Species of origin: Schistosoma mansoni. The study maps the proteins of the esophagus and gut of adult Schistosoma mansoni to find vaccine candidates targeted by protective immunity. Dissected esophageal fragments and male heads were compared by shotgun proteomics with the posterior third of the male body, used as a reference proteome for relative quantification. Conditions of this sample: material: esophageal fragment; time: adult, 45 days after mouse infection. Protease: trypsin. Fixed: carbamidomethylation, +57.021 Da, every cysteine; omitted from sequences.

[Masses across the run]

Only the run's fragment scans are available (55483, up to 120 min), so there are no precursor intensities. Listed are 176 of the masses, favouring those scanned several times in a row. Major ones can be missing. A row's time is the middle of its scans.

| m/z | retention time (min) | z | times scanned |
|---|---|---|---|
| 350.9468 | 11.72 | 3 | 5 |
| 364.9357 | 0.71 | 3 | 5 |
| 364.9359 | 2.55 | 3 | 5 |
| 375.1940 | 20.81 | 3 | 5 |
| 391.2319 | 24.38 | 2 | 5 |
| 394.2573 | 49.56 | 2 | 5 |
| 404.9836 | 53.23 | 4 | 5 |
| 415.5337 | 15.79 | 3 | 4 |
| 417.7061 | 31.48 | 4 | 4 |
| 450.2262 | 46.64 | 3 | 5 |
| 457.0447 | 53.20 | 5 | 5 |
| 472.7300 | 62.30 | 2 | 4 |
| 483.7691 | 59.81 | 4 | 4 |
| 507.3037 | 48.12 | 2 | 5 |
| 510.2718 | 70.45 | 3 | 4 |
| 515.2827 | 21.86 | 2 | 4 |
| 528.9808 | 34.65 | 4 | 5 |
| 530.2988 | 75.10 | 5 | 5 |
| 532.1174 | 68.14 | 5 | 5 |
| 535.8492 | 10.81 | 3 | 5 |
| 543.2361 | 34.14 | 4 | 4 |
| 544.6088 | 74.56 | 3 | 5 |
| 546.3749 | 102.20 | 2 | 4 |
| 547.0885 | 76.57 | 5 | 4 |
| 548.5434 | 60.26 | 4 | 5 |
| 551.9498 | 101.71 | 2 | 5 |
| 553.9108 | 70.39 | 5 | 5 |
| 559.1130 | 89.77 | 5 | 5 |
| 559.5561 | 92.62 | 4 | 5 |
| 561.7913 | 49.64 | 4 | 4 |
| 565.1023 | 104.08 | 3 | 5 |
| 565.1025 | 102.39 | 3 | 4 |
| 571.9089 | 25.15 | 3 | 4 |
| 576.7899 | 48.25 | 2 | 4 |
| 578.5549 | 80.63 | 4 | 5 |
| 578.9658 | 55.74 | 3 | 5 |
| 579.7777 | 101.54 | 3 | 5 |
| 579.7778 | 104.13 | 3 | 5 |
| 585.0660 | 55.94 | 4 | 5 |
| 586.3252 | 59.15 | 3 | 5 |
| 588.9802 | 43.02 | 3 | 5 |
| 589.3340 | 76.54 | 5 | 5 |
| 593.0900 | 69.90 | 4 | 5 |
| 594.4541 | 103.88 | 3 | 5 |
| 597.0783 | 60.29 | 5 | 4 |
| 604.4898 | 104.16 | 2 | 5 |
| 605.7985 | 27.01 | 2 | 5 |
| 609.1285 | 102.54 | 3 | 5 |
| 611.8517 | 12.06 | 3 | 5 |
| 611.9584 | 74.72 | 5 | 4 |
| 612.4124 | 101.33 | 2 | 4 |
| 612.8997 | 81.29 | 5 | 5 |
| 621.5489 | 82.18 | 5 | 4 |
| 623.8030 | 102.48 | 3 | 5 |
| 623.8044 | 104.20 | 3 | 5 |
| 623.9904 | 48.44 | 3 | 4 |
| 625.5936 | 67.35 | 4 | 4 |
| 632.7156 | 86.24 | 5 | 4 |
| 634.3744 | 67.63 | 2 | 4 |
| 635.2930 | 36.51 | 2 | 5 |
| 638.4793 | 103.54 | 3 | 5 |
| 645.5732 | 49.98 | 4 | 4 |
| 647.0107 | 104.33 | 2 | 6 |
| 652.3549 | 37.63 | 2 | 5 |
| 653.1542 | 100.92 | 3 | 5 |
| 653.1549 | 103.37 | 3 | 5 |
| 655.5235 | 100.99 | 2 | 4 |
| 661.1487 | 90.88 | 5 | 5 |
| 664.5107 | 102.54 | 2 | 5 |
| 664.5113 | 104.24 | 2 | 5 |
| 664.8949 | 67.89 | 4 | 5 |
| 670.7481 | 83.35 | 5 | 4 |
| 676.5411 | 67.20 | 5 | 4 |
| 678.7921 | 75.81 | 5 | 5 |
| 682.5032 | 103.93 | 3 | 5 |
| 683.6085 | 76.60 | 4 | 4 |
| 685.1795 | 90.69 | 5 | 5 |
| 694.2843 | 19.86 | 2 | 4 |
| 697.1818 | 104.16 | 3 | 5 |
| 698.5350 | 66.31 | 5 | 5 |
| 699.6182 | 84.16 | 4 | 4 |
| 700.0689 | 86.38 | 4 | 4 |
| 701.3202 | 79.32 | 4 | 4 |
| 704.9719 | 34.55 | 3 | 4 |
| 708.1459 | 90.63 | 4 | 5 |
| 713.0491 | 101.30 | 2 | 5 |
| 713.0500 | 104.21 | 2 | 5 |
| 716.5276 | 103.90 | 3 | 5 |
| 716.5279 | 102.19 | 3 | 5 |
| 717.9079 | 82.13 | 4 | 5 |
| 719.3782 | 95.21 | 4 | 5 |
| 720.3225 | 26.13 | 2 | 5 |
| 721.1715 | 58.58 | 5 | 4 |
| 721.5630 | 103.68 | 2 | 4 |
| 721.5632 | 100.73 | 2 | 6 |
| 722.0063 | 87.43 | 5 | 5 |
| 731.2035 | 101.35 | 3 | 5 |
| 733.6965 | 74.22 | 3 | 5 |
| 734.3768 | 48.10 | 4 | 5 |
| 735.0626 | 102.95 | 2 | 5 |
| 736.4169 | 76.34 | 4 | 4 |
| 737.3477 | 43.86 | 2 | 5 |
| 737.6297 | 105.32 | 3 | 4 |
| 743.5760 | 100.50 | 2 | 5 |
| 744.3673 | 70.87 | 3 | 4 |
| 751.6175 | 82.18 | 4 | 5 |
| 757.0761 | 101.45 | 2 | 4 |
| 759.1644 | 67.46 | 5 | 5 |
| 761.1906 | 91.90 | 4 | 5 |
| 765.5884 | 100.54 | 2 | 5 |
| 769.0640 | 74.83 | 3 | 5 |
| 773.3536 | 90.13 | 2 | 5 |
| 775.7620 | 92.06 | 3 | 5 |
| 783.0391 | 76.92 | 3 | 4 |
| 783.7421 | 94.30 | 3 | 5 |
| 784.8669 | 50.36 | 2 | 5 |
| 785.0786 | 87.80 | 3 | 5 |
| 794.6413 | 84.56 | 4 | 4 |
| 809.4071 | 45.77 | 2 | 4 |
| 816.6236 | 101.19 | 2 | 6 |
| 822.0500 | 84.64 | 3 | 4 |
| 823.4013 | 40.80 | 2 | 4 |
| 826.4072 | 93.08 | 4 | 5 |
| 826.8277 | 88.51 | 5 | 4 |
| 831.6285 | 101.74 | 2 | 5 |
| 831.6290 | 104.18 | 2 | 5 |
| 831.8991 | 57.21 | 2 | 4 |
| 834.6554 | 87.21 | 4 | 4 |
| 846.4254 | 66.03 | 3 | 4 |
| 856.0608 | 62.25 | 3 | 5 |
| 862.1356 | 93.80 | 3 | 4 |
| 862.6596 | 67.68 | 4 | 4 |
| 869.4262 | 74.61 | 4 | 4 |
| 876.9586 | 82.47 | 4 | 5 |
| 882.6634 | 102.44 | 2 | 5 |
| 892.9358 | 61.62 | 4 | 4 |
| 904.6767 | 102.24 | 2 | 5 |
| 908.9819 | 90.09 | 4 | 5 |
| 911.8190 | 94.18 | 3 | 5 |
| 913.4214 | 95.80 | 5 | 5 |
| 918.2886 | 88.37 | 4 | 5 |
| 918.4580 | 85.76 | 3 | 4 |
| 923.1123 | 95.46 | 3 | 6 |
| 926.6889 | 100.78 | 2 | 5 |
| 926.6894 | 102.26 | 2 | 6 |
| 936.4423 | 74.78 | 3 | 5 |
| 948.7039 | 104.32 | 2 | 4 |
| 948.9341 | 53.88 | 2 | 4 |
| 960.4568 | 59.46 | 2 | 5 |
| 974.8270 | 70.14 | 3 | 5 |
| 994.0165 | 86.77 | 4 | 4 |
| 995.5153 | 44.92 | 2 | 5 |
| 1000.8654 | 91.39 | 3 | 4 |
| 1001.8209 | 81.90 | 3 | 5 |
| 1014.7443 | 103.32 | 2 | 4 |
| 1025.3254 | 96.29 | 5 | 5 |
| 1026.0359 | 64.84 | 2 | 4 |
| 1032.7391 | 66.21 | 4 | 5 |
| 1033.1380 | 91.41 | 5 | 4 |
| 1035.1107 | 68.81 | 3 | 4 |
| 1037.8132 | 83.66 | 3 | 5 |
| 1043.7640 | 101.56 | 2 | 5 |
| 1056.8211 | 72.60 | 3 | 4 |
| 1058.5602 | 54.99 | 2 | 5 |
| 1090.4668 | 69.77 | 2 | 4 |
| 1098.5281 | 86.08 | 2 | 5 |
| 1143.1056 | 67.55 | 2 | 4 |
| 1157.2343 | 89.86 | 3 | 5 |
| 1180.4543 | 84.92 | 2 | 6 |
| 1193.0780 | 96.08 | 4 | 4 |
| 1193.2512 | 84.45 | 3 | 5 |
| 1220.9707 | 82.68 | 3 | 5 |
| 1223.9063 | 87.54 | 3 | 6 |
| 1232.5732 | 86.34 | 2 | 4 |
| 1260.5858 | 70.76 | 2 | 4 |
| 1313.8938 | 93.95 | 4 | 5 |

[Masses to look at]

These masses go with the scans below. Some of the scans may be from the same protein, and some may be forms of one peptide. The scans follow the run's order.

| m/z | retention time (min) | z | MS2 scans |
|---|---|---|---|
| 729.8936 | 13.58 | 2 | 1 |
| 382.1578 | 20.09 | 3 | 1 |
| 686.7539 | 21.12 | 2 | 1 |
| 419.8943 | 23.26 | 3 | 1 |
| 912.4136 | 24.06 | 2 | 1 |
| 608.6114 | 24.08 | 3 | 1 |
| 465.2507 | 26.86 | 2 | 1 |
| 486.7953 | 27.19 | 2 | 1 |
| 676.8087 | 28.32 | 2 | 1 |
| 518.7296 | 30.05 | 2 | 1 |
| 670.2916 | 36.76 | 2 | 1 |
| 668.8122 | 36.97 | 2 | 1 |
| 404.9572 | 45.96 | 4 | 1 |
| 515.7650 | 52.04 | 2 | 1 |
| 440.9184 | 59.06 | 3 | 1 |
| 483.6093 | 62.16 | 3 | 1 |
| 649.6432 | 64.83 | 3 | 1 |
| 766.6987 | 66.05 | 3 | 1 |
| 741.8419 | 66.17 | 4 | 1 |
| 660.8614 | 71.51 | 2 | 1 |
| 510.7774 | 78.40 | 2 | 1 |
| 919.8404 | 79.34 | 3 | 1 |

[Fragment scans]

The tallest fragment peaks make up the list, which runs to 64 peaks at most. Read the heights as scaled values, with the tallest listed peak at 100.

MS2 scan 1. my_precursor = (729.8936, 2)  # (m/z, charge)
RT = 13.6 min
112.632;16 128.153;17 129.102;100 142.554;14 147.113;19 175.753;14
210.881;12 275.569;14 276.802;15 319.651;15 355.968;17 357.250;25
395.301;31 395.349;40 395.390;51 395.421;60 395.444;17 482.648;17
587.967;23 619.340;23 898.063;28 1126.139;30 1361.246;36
Best match: unidentified

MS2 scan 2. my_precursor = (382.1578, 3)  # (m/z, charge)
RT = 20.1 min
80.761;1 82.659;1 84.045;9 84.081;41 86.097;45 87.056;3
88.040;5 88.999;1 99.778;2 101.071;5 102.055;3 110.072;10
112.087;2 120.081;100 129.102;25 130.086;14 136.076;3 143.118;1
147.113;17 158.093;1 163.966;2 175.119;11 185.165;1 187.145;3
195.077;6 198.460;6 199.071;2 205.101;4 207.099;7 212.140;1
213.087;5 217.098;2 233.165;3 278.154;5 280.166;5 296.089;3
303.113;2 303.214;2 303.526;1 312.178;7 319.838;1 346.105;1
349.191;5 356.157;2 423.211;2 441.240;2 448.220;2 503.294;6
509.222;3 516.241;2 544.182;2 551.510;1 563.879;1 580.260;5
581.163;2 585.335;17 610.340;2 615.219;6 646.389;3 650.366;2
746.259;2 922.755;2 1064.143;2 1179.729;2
Best match: unidentified

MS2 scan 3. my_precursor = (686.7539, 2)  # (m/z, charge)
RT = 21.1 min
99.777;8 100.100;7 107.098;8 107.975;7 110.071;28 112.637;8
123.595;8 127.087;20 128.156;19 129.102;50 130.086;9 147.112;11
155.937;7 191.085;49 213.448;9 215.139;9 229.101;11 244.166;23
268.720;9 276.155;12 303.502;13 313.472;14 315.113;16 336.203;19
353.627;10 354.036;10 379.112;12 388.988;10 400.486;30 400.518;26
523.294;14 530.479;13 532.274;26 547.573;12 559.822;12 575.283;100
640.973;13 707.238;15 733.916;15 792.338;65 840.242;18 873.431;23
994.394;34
Best match: M[+15.9949]ACSDGCPMAEK
Confidence: probable
Not ruled out: none in contention
Annotated peaks: 129.10 (y_1-H2O), 130.09 (y_1-NH3), 147.11 (y_1), 191.09 (a_2), 276.16 (y_2), 315.11 (b_3-CH4SO), 379.11 (b_3), 575.28 (y_5), 792.34 (y_7), 994.39 (y_9)

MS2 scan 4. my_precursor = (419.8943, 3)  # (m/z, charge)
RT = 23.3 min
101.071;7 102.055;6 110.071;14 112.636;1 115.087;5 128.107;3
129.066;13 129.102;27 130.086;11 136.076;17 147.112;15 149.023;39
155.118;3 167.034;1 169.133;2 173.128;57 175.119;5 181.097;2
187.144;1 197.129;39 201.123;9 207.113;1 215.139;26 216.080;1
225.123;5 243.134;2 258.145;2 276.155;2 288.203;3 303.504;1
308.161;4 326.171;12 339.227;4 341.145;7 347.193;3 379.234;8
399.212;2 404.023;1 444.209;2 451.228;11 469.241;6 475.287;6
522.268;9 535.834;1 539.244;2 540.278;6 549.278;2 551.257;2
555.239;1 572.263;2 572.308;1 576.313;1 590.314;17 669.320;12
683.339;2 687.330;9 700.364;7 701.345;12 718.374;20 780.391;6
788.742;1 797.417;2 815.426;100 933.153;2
Best match: EITVPQDKAEK
Confidence: confident
Not ruled out: none in contention
Annotated peaks: 101.07 (immonium Q), 102.06 (a_1), 129.10 (y_1-H2O), 130.09 (y_1-NH3), 147.11 (y_1), 169.13 (internal-VP-CO), 173.13 (internal-TV-CO), 197.13 (internal-VP), 201.12 (internal-TV), 215.14 (a_2), 225.12 (b_2-H2O), 243.13 (b_2), 258.15 (y_2-H2O), 276.16 (y_2), 326.17 (b_3-H2O), 341.15 (internal-PQD), 347.19 (y_3), 399.21 (y_7-H2O^2), 444.21 (internal-DKAE), 469.24 (internal-PQDK), 475.29 (y_4), 540.28 (internal-PQDKA), 572.31 (y_5-H2O), 590.31 (y_5), 669.32 (internal-PQDKAE), 700.36 (y_6-H2O), 701.35 (y_6-NH3), 718.37 (y_6), 797.42 (y_7-H2O), 815.43 (y_7)

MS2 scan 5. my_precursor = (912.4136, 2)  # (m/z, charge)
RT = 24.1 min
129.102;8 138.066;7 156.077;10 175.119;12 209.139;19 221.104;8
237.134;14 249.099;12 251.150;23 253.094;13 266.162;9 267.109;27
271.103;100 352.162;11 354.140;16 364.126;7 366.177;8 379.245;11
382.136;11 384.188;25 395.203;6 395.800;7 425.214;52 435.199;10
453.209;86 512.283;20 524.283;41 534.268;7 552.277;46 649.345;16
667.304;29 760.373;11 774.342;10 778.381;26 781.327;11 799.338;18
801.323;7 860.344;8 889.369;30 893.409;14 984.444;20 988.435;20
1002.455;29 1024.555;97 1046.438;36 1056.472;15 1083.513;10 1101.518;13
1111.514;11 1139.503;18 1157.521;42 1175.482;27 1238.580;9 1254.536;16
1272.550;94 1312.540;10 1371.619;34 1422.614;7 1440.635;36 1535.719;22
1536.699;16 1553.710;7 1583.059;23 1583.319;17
Best match: VSEHVDTYDEHKLHD
Confidence: confident
Not ruled out: none in contention
Annotated peaks: 209.14 (internal-HV-CO), 237.13 (internal-HV), 249.10 (internal-EH-H2O), 251.15 (internal-LH), 253.09 (y_2-H2O), 266.16 (internal-HK), 267.11 (internal-EH), 271.10 (y_2), 352.16 (internal-HVD), 354.14 (internal-SEH), 364.13 (internal-DEH-H2O), 366.18 (y_3-H2O), 379.25 (internal-HKL), 382.14 (internal-DEH), 384.19 (y_3), 395.20 (internal-EHK), 425.21 (a_4), 435.20 (b_4-H2O), 453.21 (b_4), 512.28 (y_4), 524.28 (a_5), 534.27 (b_5-H2O), 552.28 (b_5), 649.35 (y_5), 667.30 (b_6), 760.37 (y_6-H2O), 778.38 (y_6), 893.41 (y_7), 1046.44 (b_9), 1056.47 (y_8), 1139.50 (y_9-H2O), 1157.52 (y_9), 1175.48 (b_10), 1254.54 (y_10-H2O), 1272.55 (y_10), 1312.54 (b_11), 1371.62 (y_11), 1422.61 (b_12-H2O), 1440.64 (b_12), 1535.72 (b_13-H2O), 1536.70 (b_13-NH3), 1553.71 (b_13)

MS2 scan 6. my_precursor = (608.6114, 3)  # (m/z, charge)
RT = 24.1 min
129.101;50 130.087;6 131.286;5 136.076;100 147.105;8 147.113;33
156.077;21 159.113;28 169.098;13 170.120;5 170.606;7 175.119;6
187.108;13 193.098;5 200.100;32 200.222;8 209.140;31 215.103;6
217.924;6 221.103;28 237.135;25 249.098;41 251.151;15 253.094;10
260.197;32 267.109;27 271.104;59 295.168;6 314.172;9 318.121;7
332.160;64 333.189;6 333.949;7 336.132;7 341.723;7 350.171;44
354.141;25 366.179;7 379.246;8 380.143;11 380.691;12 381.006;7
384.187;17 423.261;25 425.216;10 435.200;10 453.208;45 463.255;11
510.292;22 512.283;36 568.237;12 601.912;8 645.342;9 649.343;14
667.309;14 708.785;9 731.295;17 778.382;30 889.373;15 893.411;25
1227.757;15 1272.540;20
Same neutral mass as scan 5, at another charge and at about the same time. Shared peaks include that scan's b_6, y_2, y_3, y_4, y_5, y_6, y_7 and y_10.
Best match: VSEHVDTYDEHKLHD
Confidence: confident
Not ruled out: none in contention
Annotated peaks: 136.08 (immonium Y), 159.11 (a_2), 169.10 (b_2-H2O), 187.11 (b_2), 253.09 (y_2-H2O), 271.10 (y_2), 336.13 (internal-SEH-H2O), 354.14 (internal-SEH), 366.18 (y_3-H2O), 379.25 (internal-HKL), 380.14 (internal-DTY), 380.69 (y_6-H2O^2), 384.19 (y_3), 425.22 (a_4), 435.20 (b_4-H2O), 453.21 (b_4), 512.28 (y_4), 649.34 (y_5), 667.31 (b_6), 778.38 (y_6), 893.41 (y_7), 1272.54 (y_10)

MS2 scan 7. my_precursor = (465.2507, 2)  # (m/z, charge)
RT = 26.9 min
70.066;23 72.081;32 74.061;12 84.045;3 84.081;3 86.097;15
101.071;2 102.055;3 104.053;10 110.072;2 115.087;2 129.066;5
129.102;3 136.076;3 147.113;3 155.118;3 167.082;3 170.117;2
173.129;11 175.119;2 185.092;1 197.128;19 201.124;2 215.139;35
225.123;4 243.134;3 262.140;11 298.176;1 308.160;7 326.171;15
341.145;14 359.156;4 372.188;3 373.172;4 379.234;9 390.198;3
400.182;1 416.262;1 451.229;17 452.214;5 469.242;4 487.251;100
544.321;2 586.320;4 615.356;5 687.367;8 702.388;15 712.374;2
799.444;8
Against scan 4, the neutral mass is about 328.17 Da lighter. The peaks in common include scan 4's b_2 and y_1. Moved by the same mass: scan 4's y_5 to 262.14 (y_2 here), y_6 to 390.20 (y_3 here), y_7 to 487.25 (y_4 here).
Best match: EITVPQDK
Confidence: confident
Not ruled out: none in contention
Annotated peaks: 70.07 (immonium P), 72.08 (immonium V), 74.06 (immonium T), 84.05 (immonium E-H2O), 84.08 (immonium K-NH3), 86.10 (immonium L/I), 101.07 (immonium Q), 102.06 (a_1), 129.10 (y_1-H2O), 147.11 (y_1), 173.13 (internal-TV-CO), 197.13 (internal-VP), 201.12 (internal-TV), 215.14 (a_2), 225.12 (b_2-H2O), 243.13 (b_2), 262.14 (y_2), 298.18 (internal-TVP), 326.17 (b_3-H2O), 341.15 (internal-PQD), 372.19 (y_3-H2O), 373.17 (y_3-NH3), 390.20 (y_3), 469.24 (y_4-H2O), 487.25 (y_4), 586.32 (y_5), 687.37 (y_6)
Probably co-isolated: MPSAQLQR, charge 2, m/z 465.75; its peaks: 175.12 (y_1), 416.26 (y_3), 544.32 (y_4), 615.36 (y_5), 702.39 (y_6), 799.44 (y_7)

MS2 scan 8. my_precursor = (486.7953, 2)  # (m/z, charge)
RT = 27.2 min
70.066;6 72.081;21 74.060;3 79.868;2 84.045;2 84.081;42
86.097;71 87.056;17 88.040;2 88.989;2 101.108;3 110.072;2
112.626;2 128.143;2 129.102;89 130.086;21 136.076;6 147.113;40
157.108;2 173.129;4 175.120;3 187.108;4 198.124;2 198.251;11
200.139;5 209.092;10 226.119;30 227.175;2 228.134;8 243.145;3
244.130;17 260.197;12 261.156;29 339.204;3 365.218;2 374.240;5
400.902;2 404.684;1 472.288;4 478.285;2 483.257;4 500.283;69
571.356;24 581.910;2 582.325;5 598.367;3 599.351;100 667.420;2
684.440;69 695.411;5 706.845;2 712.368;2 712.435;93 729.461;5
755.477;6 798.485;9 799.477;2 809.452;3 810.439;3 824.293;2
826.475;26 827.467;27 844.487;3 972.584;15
Best match: RLTEVLNK
Confidence: confident
Not ruled out: none in contention
Annotated peaks: 72.08 (immonium V), 74.06 (immonium T), 84.05 (immonium E-H2O), 84.08 (immonium K-NH3), 86.10 (immonium L/I), 87.06 (immonium N), 101.11 (immonium K), 129.10 (y_1-H2O), 130.09 (y_1-NH3), 147.11 (y_1), 200.14 (internal-LN-CO), 228.13 (internal-LN), 243.15 (y_2-H2O), 244.13 (y_2-NH3), 261.16 (y_2), 374.24 (y_3), 472.29 (a_4), 478.29 (parent-NH3^2), 483.26 (b_4-NH3), 500.28 (b_4), 571.36 (a_5), 582.33 (b_5-NH3), 599.35 (b_5), 684.44 (a_6), 695.41 (b_6-NH3), 712.44 (b_6), 798.49 (a_7), 809.45 (b_7-NH3), 826.48 (b_7), 972.58 (parent)

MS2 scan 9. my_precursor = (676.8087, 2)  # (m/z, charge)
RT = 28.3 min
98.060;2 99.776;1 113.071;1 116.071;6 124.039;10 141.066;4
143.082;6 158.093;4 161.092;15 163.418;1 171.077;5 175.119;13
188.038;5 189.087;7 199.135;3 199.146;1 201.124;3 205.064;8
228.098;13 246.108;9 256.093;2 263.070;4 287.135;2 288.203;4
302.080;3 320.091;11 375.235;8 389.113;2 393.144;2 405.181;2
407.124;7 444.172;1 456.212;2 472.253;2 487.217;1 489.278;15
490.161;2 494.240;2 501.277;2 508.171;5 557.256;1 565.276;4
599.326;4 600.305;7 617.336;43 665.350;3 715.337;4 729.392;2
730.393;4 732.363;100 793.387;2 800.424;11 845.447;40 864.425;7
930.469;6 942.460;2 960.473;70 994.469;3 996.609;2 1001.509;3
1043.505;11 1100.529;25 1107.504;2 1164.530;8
Best match: TSGM[+15.9949]DIDQNSLR
Confidence: confident
Not ruled out: none in contention
Annotated peaks: 158.09 (y_1-NH3), 161.09 (a_2), 171.08 (b_2-H2O), 175.12 (y_1), 189.09 (b_2), 201.12 (internal-SL), 205.06 (internal-GM[+15.9949]), 228.10 (b_3-H2O), 246.11 (b_3), 263.07 (internal-M[+15.9949]D), 288.20 (y_2), 320.09 (internal-GM[+15.9949]D), 375.24 (y_3), 393.14 (b_4), 407.12 (internal-SGM[+15.9949]D), 444.17 (b_5-CH4SO), 472.25 (y_4-NH3), 489.28 (y_4), 490.16 (b_5-H2O), 508.17 (b_5), 557.26 (b_6-CH4SO), 599.33 (y_5-H2O), 600.31 (y_5-NH3), 617.34 (y_5), 715.34 (y_6-NH3), 732.36 (y_6), 845.45 (y_7), 942.46 (y_8-H2O), 960.47 (y_8), 1043.51 (y_9-CH4SO), 1100.53 (y_10-CH4SO), 1107.50 (y_9), 1164.53 (y_10)
Probably co-isolated: ATNAEAEVAAM[+15.9949]TR, charge 2, m/z 675.82; its peaks: 287.14 (b_3), 487.22 (b_5), 494.24 (y_4), 565.28 (y_5), 793.39 (y_7), 864.43 (y_8)

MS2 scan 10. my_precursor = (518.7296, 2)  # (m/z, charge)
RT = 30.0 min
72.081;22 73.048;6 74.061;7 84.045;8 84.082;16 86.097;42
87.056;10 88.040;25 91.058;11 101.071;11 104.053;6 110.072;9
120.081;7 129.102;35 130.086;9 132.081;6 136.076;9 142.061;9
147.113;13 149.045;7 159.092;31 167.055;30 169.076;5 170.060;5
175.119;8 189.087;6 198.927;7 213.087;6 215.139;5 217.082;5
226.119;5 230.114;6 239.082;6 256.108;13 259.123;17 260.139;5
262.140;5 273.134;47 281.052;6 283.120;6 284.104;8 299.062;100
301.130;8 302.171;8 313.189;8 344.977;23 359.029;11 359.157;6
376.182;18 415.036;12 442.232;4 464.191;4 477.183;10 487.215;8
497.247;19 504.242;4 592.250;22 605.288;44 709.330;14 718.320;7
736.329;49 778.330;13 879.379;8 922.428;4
Best match: NWMTQNDK
Confidence: confident
Not ruled out: none in contention
Annotated peaks: 74.06 (immonium T), 84.05 (immonium Q-NH3), 84.08 (immonium K-NH3), 87.06 (a_1), 88.04 (immonium D), 101.07 (immonium Q), 104.05 (immonium M), 129.10 (y_1-H2O), 130.09 (y_1-NH3), 147.11 (y_1), 159.09 (immonium W), 262.14 (y_2), 273.13 (a_2), 283.12 (b_2-H2O), 284.10 (b_2-NH3), 301.13 (b_2), 359.16 (y_3-NH3), 376.18 (y_3), 487.22 (y_4-NH3), 504.24 (y_4), 605.29 (y_5), 718.32 (y_6-H2O), 736.33 (y_6)

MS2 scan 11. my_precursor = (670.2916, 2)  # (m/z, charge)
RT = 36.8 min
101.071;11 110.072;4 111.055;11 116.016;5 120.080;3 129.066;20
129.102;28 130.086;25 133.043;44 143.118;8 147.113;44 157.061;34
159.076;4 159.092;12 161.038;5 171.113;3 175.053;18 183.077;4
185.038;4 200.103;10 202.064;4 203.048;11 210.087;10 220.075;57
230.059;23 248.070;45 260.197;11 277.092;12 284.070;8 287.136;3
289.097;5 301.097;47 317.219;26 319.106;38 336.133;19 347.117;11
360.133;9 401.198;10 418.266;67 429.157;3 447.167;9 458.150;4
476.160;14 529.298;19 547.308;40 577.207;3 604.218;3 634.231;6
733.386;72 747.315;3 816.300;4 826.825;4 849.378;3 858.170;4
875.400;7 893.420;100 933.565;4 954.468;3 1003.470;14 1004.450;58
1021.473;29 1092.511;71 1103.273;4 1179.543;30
Best match: CSAQCWETGIK
Confidence: confident
Not ruled out: none in contention
Annotated peaks: 101.07 (immonium Q), 129.10 (y_1-H2O), 130.09 (y_1-NH3), 133.04 (a_1), 143.12 (internal-GI-CO), 147.11 (y_1), 159.08 (internal-SA), 159.09 (immonium W), 171.11 (internal-GI), 200.10 (internal-AQ), 220.08 (a_2), 230.06 (b_2-H2O), 248.07 (b_2), 260.20 (y_2), 287.14 (internal-SAQ), 289.10 (internal-QC), 301.10 (b_3-H2O), 317.22 (y_3), 319.11 (b_3), 347.12 (internal-CW), 360.13 (internal-AQC), 418.27 (y_4), 429.16 (b_4-H2O), 447.17 (b_4), 458.15 (internal-CWE-H2O), 476.16 (internal-CWE), 529.30 (y_5-H2O), 547.31 (y_5), 577.21 (internal-CWET), 604.22 (internal-QCWE), 733.39 (y_6), 875.40 (y_7-H2O), 893.42 (y_7), 1003.47 (y_8-H2O), 1004.45 (y_8-NH3), 1021.47 (y_8), 1092.51 (y_9), 1179.54 (y_10)

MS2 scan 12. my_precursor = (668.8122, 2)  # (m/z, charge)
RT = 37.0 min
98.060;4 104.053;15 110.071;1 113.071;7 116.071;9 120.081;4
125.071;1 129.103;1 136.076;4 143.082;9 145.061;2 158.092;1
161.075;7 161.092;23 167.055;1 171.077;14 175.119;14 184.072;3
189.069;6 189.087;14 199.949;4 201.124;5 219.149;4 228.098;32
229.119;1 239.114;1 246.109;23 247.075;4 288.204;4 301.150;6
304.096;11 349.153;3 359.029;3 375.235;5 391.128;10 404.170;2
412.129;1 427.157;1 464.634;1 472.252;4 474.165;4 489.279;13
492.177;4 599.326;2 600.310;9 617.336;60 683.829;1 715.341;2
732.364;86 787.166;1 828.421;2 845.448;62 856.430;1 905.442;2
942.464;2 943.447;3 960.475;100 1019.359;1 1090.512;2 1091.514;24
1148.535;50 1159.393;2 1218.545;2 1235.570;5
Relative to scan 9, the neutral mass is about 15.99 Da lighter. The peaks in common include scan 9's y_1, y_2, y_3, y_4, y_5, y_6, y_7 and y_8. Moved by the same mass: that scan's b_5 to 492.18, y_9 to 1091.51, y_10 to 1148.54.
Best match: TSGMDIDQNSLR
Confidence: confident
Not ruled out: none in contention
Annotated peaks: 104.05 (immonium M), 145.06 (internal-SG), 158.09 (y_1-NH3), 161.08 (internal-GM-CO), 161.09 (a_2), 171.08 (b_2-H2O), 175.12 (y_1), 189.07 (internal-GM), 189.09 (b_2), 201.12 (internal-SL), 228.10 (b_3-H2O), 229.12 (internal-DI), 246.11 (b_3), 247.08 (internal-MD), 288.20 (y_2), 304.10 (internal-GMD), 375.24 (y_3), 391.13 (internal-SGMD), 472.25 (y_4-NH3), 474.17 (b_5-H2O), 489.28 (y_4), 492.18 (b_5), 599.33 (y_5-H2O), 600.31 (y_5-NH3), 617.34 (y_5), 715.34 (y_6-NH3), 732.36 (y_6), 828.42 (y_7-NH3), 845.45 (y_7), 942.46 (y_8-H2O), 943.45 (y_8-NH3), 960.48 (y_8), 1091.51 (y_9), 1148.54 (y_10), 1218.55 (y_11-NH3), 1235.57 (y_11)

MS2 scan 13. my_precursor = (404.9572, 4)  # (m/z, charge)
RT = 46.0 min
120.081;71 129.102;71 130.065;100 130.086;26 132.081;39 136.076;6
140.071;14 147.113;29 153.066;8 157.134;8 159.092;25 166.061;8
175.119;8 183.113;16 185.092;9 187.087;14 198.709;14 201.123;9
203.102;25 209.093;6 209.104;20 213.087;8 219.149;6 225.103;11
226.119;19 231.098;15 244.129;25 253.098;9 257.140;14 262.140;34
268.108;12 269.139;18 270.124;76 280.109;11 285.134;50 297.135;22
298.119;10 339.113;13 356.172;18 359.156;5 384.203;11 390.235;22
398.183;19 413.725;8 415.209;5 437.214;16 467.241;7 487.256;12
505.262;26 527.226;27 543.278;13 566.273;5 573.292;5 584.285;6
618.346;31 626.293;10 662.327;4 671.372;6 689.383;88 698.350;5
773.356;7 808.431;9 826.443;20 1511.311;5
Best match: QWTEVFHAIDKDK
Confidence: confident
Not ruled out: none in contention
Annotated peaks: 120.08 (immonium F), 129.10 (y_1-H2O), 130.09 (y_1-NH3), 147.11 (y_1), 159.09 (immonium W), 203.10 (internal-TE-CO), 209.10 (internal-HA), 213.09 (internal-TE-H2O), 231.10 (internal-TE), 244.13 (y_2-H2O), 257.14 (internal-FH-CO), 262.14 (y_2), 285.13 (internal-FH), 297.14 (b_2-H2O), 298.12 (b_2-NH3), 356.17 (internal-FHA), 359.16 (internal-DKD), 384.20 (internal-VFH), 390.24 (y_3), 398.18 (b_3-H2O), 413.73 (y_7^2), 437.21 (internal-HAID), 487.26 (y_8^2), 505.26 (y_4), 527.23 (b_4-H2O), 618.35 (y_5), 626.29 (b_5-H2O), 671.37 (y_6-H2O), 689.38 (y_6), 773.36 (b_6-H2O), 808.43 (y_7-H2O), 826.44 (y_7)

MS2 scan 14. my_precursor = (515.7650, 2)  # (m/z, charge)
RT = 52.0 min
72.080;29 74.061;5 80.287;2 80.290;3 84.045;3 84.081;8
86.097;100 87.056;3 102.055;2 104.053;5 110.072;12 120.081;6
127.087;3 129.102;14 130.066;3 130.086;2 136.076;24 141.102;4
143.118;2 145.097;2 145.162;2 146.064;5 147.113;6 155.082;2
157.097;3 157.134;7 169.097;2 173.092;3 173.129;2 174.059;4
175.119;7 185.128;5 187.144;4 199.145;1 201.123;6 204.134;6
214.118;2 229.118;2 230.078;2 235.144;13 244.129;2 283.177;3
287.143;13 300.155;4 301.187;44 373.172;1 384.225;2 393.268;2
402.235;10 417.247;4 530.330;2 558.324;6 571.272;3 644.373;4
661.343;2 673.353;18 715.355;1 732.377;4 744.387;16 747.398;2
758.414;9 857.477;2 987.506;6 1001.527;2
Best match: [+42.0106]-MLADGVTPGK
Confidence: confident
Not ruled out: none in contention
Annotated peaks: 72.08 (immonium V), 74.06 (immonium T), 84.08 (immonium K-NH3), 86.10 (immonium L/I), 104.05 (immonium M), 127.09 (internal-PG-CO), 129.10 (y_1-H2O), 130.09 (y_1-NH3), 146.06 (a_1), 147.11 (y_1), 155.08 (internal-PG), 157.10 (internal-GV), 157.13 (internal-LA-CO), 173.13 (internal-VT-CO), 174.06 (b_1), 185.13 (internal-LA), 201.12 (internal-VT), 204.13 (y_2), 283.18 (y_3-H2O), 287.14 (b_2), 300.16 (internal-LAD), 301.19 (y_3), 373.17 (internal-DGVT), 384.23 (y_4-H2O), 402.24 (y_4), 558.32 (y_6), 673.35 (y_7), 744.39 (y_8), 857.48 (y_9)

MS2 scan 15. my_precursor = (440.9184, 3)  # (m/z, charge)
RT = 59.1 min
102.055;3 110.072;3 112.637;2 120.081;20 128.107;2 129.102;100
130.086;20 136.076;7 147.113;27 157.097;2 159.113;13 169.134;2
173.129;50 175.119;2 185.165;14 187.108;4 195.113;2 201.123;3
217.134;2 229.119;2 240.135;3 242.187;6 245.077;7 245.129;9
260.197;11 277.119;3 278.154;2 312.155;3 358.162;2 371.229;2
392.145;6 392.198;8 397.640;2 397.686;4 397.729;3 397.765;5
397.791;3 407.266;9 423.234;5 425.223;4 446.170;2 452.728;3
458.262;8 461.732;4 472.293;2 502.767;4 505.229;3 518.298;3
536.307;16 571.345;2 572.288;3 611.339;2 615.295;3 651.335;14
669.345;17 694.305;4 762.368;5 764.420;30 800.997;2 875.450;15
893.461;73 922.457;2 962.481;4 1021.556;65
Best match: VSIKELDEFLK
Confidence: confident
Not ruled out: none in contention
Annotated peaks: 102.06 (immonium E), 120.08 (immonium F), 129.10 (y_1-H2O), 130.09 (y_1-NH3), 147.11 (y_1), 159.11 (a_2), 173.13 (internal-SI-CO), 187.11 (b_2), 201.12 (internal-SI), 229.12 (internal-LD), 242.19 (y_2-H2O), 245.08 (internal-DE), 260.20 (y_2), 277.12 (internal-EF), 358.16 (internal-ELD), 371.23 (internal-IKE), 392.15 (internal-DEF), 407.27 (y_3), 458.26 (internal-SIKE), 502.77 (y_8-NH3^2), 505.23 (internal-LDEF), 518.30 (y_4-H2O), 536.31 (y_4), 611.34 (y_10^2), 651.34 (y_5), 764.42 (y_6), 875.45 (y_7-H2O), 893.46 (y_7), 1021.56 (y_8)

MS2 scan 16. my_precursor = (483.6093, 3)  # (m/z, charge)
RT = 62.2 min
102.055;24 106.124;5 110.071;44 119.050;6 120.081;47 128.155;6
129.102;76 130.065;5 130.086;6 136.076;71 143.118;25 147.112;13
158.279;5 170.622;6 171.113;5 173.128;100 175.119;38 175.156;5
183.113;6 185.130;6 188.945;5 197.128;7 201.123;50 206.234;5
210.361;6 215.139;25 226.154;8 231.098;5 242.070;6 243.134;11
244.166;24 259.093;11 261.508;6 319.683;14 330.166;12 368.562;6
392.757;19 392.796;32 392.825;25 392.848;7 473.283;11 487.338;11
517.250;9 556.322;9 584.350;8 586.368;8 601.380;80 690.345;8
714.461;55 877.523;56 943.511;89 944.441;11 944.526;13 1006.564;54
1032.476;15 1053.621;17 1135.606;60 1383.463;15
Best match: ISLEEYLNALRK
Confidence: confident
Not ruled out: none in contention
Annotated peaks: 102.06 (immonium E), 129.10 (y_1-H2O), 130.09 (y_1-NH3), 136.08 (immonium Y), 147.11 (y_1), 173.13 (a_2), 183.11 (b_2-H2O), 185.13 (internal-AL), 201.12 (b_2), 215.14 (internal-LE-CO), 231.10 (internal-EE-CO), 243.13 (internal-LE), 259.09 (internal-EE), 330.17 (internal-SLE), 487.34 (y_4), 584.35 (y_5-NH3), 601.38 (y_5), 714.46 (y_6), 877.52 (y_7), 1006.56 (y_8), 1135.61 (y_9)

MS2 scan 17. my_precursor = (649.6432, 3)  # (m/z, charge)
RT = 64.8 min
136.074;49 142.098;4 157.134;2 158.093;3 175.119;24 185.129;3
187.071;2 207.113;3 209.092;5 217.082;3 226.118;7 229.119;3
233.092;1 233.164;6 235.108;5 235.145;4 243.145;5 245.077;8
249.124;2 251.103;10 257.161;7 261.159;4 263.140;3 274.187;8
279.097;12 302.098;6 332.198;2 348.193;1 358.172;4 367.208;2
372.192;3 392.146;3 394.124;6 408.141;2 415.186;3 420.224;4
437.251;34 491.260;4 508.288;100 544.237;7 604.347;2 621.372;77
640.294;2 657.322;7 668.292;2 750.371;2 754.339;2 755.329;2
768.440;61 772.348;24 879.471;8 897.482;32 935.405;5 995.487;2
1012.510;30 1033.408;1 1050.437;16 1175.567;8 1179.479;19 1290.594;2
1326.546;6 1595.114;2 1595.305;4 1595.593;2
Best match: NKDGELDYDEFLAYVR
Confidence: confident
Not ruled out: none in contention
Annotated peaks: 136.07 (immonium Y), 157.13 (internal-LA-CO), 158.09 (y_1-NH3), 175.12 (y_1), 185.13 (internal-LA), 187.07 (internal-GE), 207.11 (internal-AY-CO), 217.08 (internal-DE-CO), 226.12 (b_2-NH3), 229.12 (internal-LD), 233.16 (internal-FL-CO), 235.11 (internal-AY), 235.15 (internal-YV-CO), 243.15 (b_2), 245.08 (internal-DE), 251.10 (internal-DY-CO), 257.16 (y_2-NH3), 261.16 (internal-FL), 263.14 (internal-YV), 274.19 (y_2), 279.10 (internal-DY), 302.10 (internal-DGE), 332.20 (internal-FLA), 348.19 (internal-LAY), 358.17 (b_3), 392.15 (internal-DEF), 394.12 (internal-DYD), 408.14 (internal-YDE), 415.19 (internal-DGEL), 420.22 (y_3-NH3), 437.25 (y_3), 491.26 (y_4-NH3), 508.29 (y_4), 544.24 (b_5), 604.35 (y_5-NH3), 621.37 (y_5), 640.29 (b_6-NH3), 657.32 (b_6), 754.34 (b_7-H2O), 768.44 (y_6), 772.35 (b_7), 879.47 (y_7-H2O), 897.48 (y_7), 935.41 (b_8), 995.49 (y_8-NH3), 1012.51 (y_8), 1033.41 (b_9-NH3), 1050.44 (b_9), 1175.57 (y_9), 1179.48 (b_10), 1290.59 (y_10), 1326.55 (b_11)

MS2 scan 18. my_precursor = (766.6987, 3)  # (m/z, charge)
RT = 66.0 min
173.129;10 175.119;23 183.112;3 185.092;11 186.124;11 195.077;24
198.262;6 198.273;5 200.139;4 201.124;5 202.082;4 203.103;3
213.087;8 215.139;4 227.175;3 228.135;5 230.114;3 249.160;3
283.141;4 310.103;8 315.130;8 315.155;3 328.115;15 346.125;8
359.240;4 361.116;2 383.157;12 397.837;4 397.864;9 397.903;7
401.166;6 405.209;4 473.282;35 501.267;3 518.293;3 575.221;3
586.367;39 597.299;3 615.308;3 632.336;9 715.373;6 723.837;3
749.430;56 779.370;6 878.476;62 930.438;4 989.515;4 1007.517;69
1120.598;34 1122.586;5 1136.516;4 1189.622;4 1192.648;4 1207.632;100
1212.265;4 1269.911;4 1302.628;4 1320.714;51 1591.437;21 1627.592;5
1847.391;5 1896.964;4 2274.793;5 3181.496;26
Best match: ETDMNSDGKISLEEYLNALR
Confidence: confident
Not ruled out: none in contention
Annotated peaks: 173.13 (internal-IS-CO), 175.12 (y_1), 183.11 (internal-IS-H2O), 186.12 (internal-GK), 200.14 (internal-LN-CO), 201.12 (internal-IS), 202.08 (internal-NS), 203.10 (a_2), 213.09 (b_2-H2O), 228.14 (internal-LN), 328.12 (b_3-H2O), 346.13 (b_3), 359.24 (y_3), 361.12 (internal-DMN), 473.28 (y_4), 586.37 (y_5), 749.43 (y_6), 878.48 (y_7), 1007.52 (y_8), 1120.60 (y_9), 1189.62 (y_10-H2O), 1207.63 (y_10), 1320.71 (y_11)

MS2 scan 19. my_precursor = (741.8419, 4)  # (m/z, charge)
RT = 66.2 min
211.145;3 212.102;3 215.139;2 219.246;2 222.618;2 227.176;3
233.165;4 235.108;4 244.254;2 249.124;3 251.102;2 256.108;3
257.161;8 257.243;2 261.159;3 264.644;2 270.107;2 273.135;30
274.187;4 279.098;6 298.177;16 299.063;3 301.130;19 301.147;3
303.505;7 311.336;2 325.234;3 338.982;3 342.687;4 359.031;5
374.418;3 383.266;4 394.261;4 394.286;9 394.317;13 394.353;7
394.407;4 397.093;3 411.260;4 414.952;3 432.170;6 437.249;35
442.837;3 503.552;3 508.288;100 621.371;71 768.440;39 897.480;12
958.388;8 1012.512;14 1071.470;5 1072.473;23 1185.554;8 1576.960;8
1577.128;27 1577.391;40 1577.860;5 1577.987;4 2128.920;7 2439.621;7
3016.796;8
Against scan 17, this peptide measures about 1017.43 Da heavier. Recurring here: scan 17's y_2, y_3, y_4, y_5, y_6, y_7 and y_8.
Best match: NWMTQNDKNKDGELDYDEFLAYVR
Confidence: probable
Not ruled out: none in contention
Annotated peaks: 233.17 (internal-FL-CO), 235.11 (internal-AY), 251.10 (internal-DY-CO), 257.16 (y_2-NH3), 261.16 (internal-FL), 273.14 (a_2), 274.19 (y_2), 279.10 (internal-DY), 301.13 (b_2), 432.17 (b_3), 437.25 (y_3), 508.29 (y_4), 621.37 (y_5), 768.44 (y_6), 897.48 (y_7), 1012.51 (y_8)
Probably co-isolated: SPLIIFSDGDFDR, charge 2, m/z 741.37; its peaks: 298.18 (b_3), 411.26 (b_4), 958.39 (y_8), 1071.47 (y_9)

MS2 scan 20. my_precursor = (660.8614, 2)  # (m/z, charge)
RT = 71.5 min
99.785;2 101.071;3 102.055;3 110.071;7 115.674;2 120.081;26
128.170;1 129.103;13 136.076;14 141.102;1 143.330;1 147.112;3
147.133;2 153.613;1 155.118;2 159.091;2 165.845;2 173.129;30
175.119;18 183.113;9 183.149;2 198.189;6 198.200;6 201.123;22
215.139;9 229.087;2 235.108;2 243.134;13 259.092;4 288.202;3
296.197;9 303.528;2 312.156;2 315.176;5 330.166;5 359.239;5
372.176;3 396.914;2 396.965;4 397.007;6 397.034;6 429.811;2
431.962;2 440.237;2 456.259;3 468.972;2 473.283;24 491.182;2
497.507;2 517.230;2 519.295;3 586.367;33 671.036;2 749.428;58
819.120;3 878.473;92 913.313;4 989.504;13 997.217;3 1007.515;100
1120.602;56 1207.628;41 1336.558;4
Relative to scan 16, this peptide measures about 128.10 Da lighter. Shared peaks include scan 16's b_2. Shifted by that mass: that scan's y_4 to 359.24 (y_3 here), y_5 to 473.28 (y_4 here), y_6 to 586.37 (y_5 here), y_7 to 749.43 (y_6 here), y_8 to 878.47 (y_7 here).
Best match: ISLEEYLNALR
Confidence: confident
Not ruled out: none in contention
Annotated peaks: 102.06 (immonium E), 136.08 (immonium Y), 173.13 (a_2), 175.12 (y_1), 183.11 (b_2-H2O), 201.12 (b_2), 215.14 (internal-LE-CO), 243.13 (internal-LE), 259.09 (internal-EE), 288.20 (y_2), 296.20 (b_3-H2O), 312.16 (internal-SLE-H2O), 330.17 (internal-SLE), 359.24 (y_3), 372.18 (internal-LEE), 456.26 (y_4-NH3), 473.28 (y_4), 586.37 (y_5), 749.43 (y_6), 878.47 (y_7), 989.50 (y_8-H2O), 1007.52 (y_8), 1120.60 (y_9), 1207.63 (y_10)

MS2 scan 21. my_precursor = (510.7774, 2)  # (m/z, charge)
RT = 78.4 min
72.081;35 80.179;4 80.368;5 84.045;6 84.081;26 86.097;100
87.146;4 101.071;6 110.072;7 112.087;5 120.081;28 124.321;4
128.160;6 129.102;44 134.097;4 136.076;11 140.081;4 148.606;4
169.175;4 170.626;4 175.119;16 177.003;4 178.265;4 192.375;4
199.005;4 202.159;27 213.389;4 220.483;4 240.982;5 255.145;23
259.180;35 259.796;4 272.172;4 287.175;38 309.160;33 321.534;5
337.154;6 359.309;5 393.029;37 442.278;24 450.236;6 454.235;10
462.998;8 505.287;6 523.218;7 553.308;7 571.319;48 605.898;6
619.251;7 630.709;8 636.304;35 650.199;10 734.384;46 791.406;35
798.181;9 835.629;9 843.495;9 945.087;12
Best match: GTSYNILPR
Confidence: unlikely
Not ruled out: none in contention
Annotated peaks: 86.10 (immonium L/I), 112.09 (immonium R-NH3), 136.08 (immonium Y), 175.12 (y_1), 255.15 (y_2-NH3), 272.17 (y_2), 523.22 (b_5), 636.30 (b_6)

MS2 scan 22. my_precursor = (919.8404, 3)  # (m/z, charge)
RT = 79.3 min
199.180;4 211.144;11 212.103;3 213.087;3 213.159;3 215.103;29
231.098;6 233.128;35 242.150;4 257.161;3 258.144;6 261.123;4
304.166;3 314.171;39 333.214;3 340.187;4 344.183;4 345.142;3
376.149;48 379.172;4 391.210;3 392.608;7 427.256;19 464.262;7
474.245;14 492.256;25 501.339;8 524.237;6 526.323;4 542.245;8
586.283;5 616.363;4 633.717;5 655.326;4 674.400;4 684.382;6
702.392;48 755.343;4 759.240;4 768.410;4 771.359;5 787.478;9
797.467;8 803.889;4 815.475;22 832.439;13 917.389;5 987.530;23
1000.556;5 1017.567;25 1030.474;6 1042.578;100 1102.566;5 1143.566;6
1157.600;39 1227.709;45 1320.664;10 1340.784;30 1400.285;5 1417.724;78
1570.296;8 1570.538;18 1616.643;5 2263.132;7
Best match: DVVLVPGHSLPLIPYDPLESDLLQK
Confidence: confident
Not ruled out: none in contention
Annotated peaks: 211.14 (internal-LP), 213.09 (internal-DP), 213.16 (internal-VL), 215.10 (b_2), 233.13 (internal-PY-CO), 242.15 (internal-LQ), 257.16 (y_2-H2O), 258.14 (y_2-NH3), 261.12 (internal-PY), 314.17 (b_3), 340.19 (internal-PLE), 376.15 (internal-PYD), 379.17 (internal-PGHS), 391.21 (internal-VPGH), 427.26 (b_4), 464.26 (y_8-H2O^2), 492.26 (internal-PGHSL), 501.34 (y_4), 526.32 (b_5), 542.25 (internal-PLESD), 586.28 (internal-PYDPL), 616.36 (y_5), 655.33 (internal-PLESDL), 832.44 (y_7), 1017.57 (b_10), 1042.58 (y_9), 1157.60 (y_10), 1227.71 (b_12), 1320.66 (y_11), 1340.78 (b_13), 1417.72 (y_12)

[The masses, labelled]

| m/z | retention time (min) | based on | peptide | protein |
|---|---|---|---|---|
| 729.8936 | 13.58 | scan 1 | unassigned | - |
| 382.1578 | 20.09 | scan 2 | unassigned | - |
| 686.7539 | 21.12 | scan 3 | M[+15.9949]ACSDGCPMAEK | Reticulon-like protein (A0A3Q0KD50) |
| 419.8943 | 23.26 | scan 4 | EITVPQDKAEK | Reticulon-like protein (A0A3Q0KD50) |
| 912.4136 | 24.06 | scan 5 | VSEHVDTYDEHKLHD | SmKK7 (G4VTQ0) |
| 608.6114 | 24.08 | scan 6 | VSEHVDTYDEHKLHD | SmKK7 (G4VTQ0) |
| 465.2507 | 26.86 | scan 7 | EITVPQDK | Reticulon-like protein (A0A3Q0KD50) |
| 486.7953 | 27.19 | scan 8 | RLTEVLNK | Reticulon-like protein (A0A3Q0KD50) |
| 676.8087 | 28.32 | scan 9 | TSGM[+15.9949]DIDQNSLR | 16 kDa calcium-binding protein (Q07167) |
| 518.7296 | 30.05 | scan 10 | NWMTQNDK | 16 kDa calcium-binding protein (Q07167) |
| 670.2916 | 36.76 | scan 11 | CSAQCWETGIK | SmKK7 (G4VTQ0) |
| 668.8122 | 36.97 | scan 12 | TSGMDIDQNSLR | 16 kDa calcium-binding protein (Q07167) |
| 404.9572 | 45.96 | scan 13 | QWTEVFHAIDKDK | 16 kDa calcium-binding protein (Q07167) |
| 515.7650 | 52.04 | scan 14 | [+42.0106]-MLADGVTPGK | Reticulon-like protein (A0A3Q0KD50) |
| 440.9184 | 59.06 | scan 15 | VSIKELDEFLK | 16 kDa calcium-binding protein (Q07167) |
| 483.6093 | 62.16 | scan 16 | ISLEEYLNALRK | 16 kDa calcium-binding protein (Q07167) |
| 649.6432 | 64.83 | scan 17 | NKDGELDYDEFLAYVR | 16 kDa calcium-binding protein (Q07167) |
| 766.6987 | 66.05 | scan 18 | ETDMNSDGKISLEEYLNALR | 16 kDa calcium-binding protein (Q07167) |
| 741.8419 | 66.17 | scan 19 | NWMTQNDKNKDGELDYDEFLAYVR | 16 kDa calcium-binding protein (Q07167) |
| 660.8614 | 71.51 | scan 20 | ISLEEYLNALR | 16 kDa calcium-binding protein (Q07167) |
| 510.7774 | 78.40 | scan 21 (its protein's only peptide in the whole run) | GTSYNILPR (only a guess) | Putative starp antigen (A0A3Q0KP22), if the peptide is right (rests on one peptide) |
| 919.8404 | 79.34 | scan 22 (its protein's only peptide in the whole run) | DVVLVPGHSLPLIPYDPLESDLLQK | CULT domain-containing protein (G4VA58) (rests on one peptide) |

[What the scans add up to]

- Scans 3, 4, 7, 8 and 14: 5 peptides of Reticulon-like protein (A0A3Q0KD50). These scans cover residues 1-22, 94-104 and 108-115 of its 213 residues.
- Scans 5, 6 and 11: 2 peptides of SmKK7 (G4VTQ0). These scans cover residues 27-37 and 65-79 of its 79 residues.
- Scans 9, 10, 12, 13, 15, 16, 17, 18, 19 and 20: 9 peptides of 16 kDa calcium-binding protein (Q07167). These scans cover residues 6-18, 47-67 and 93-139 of its 143 residues.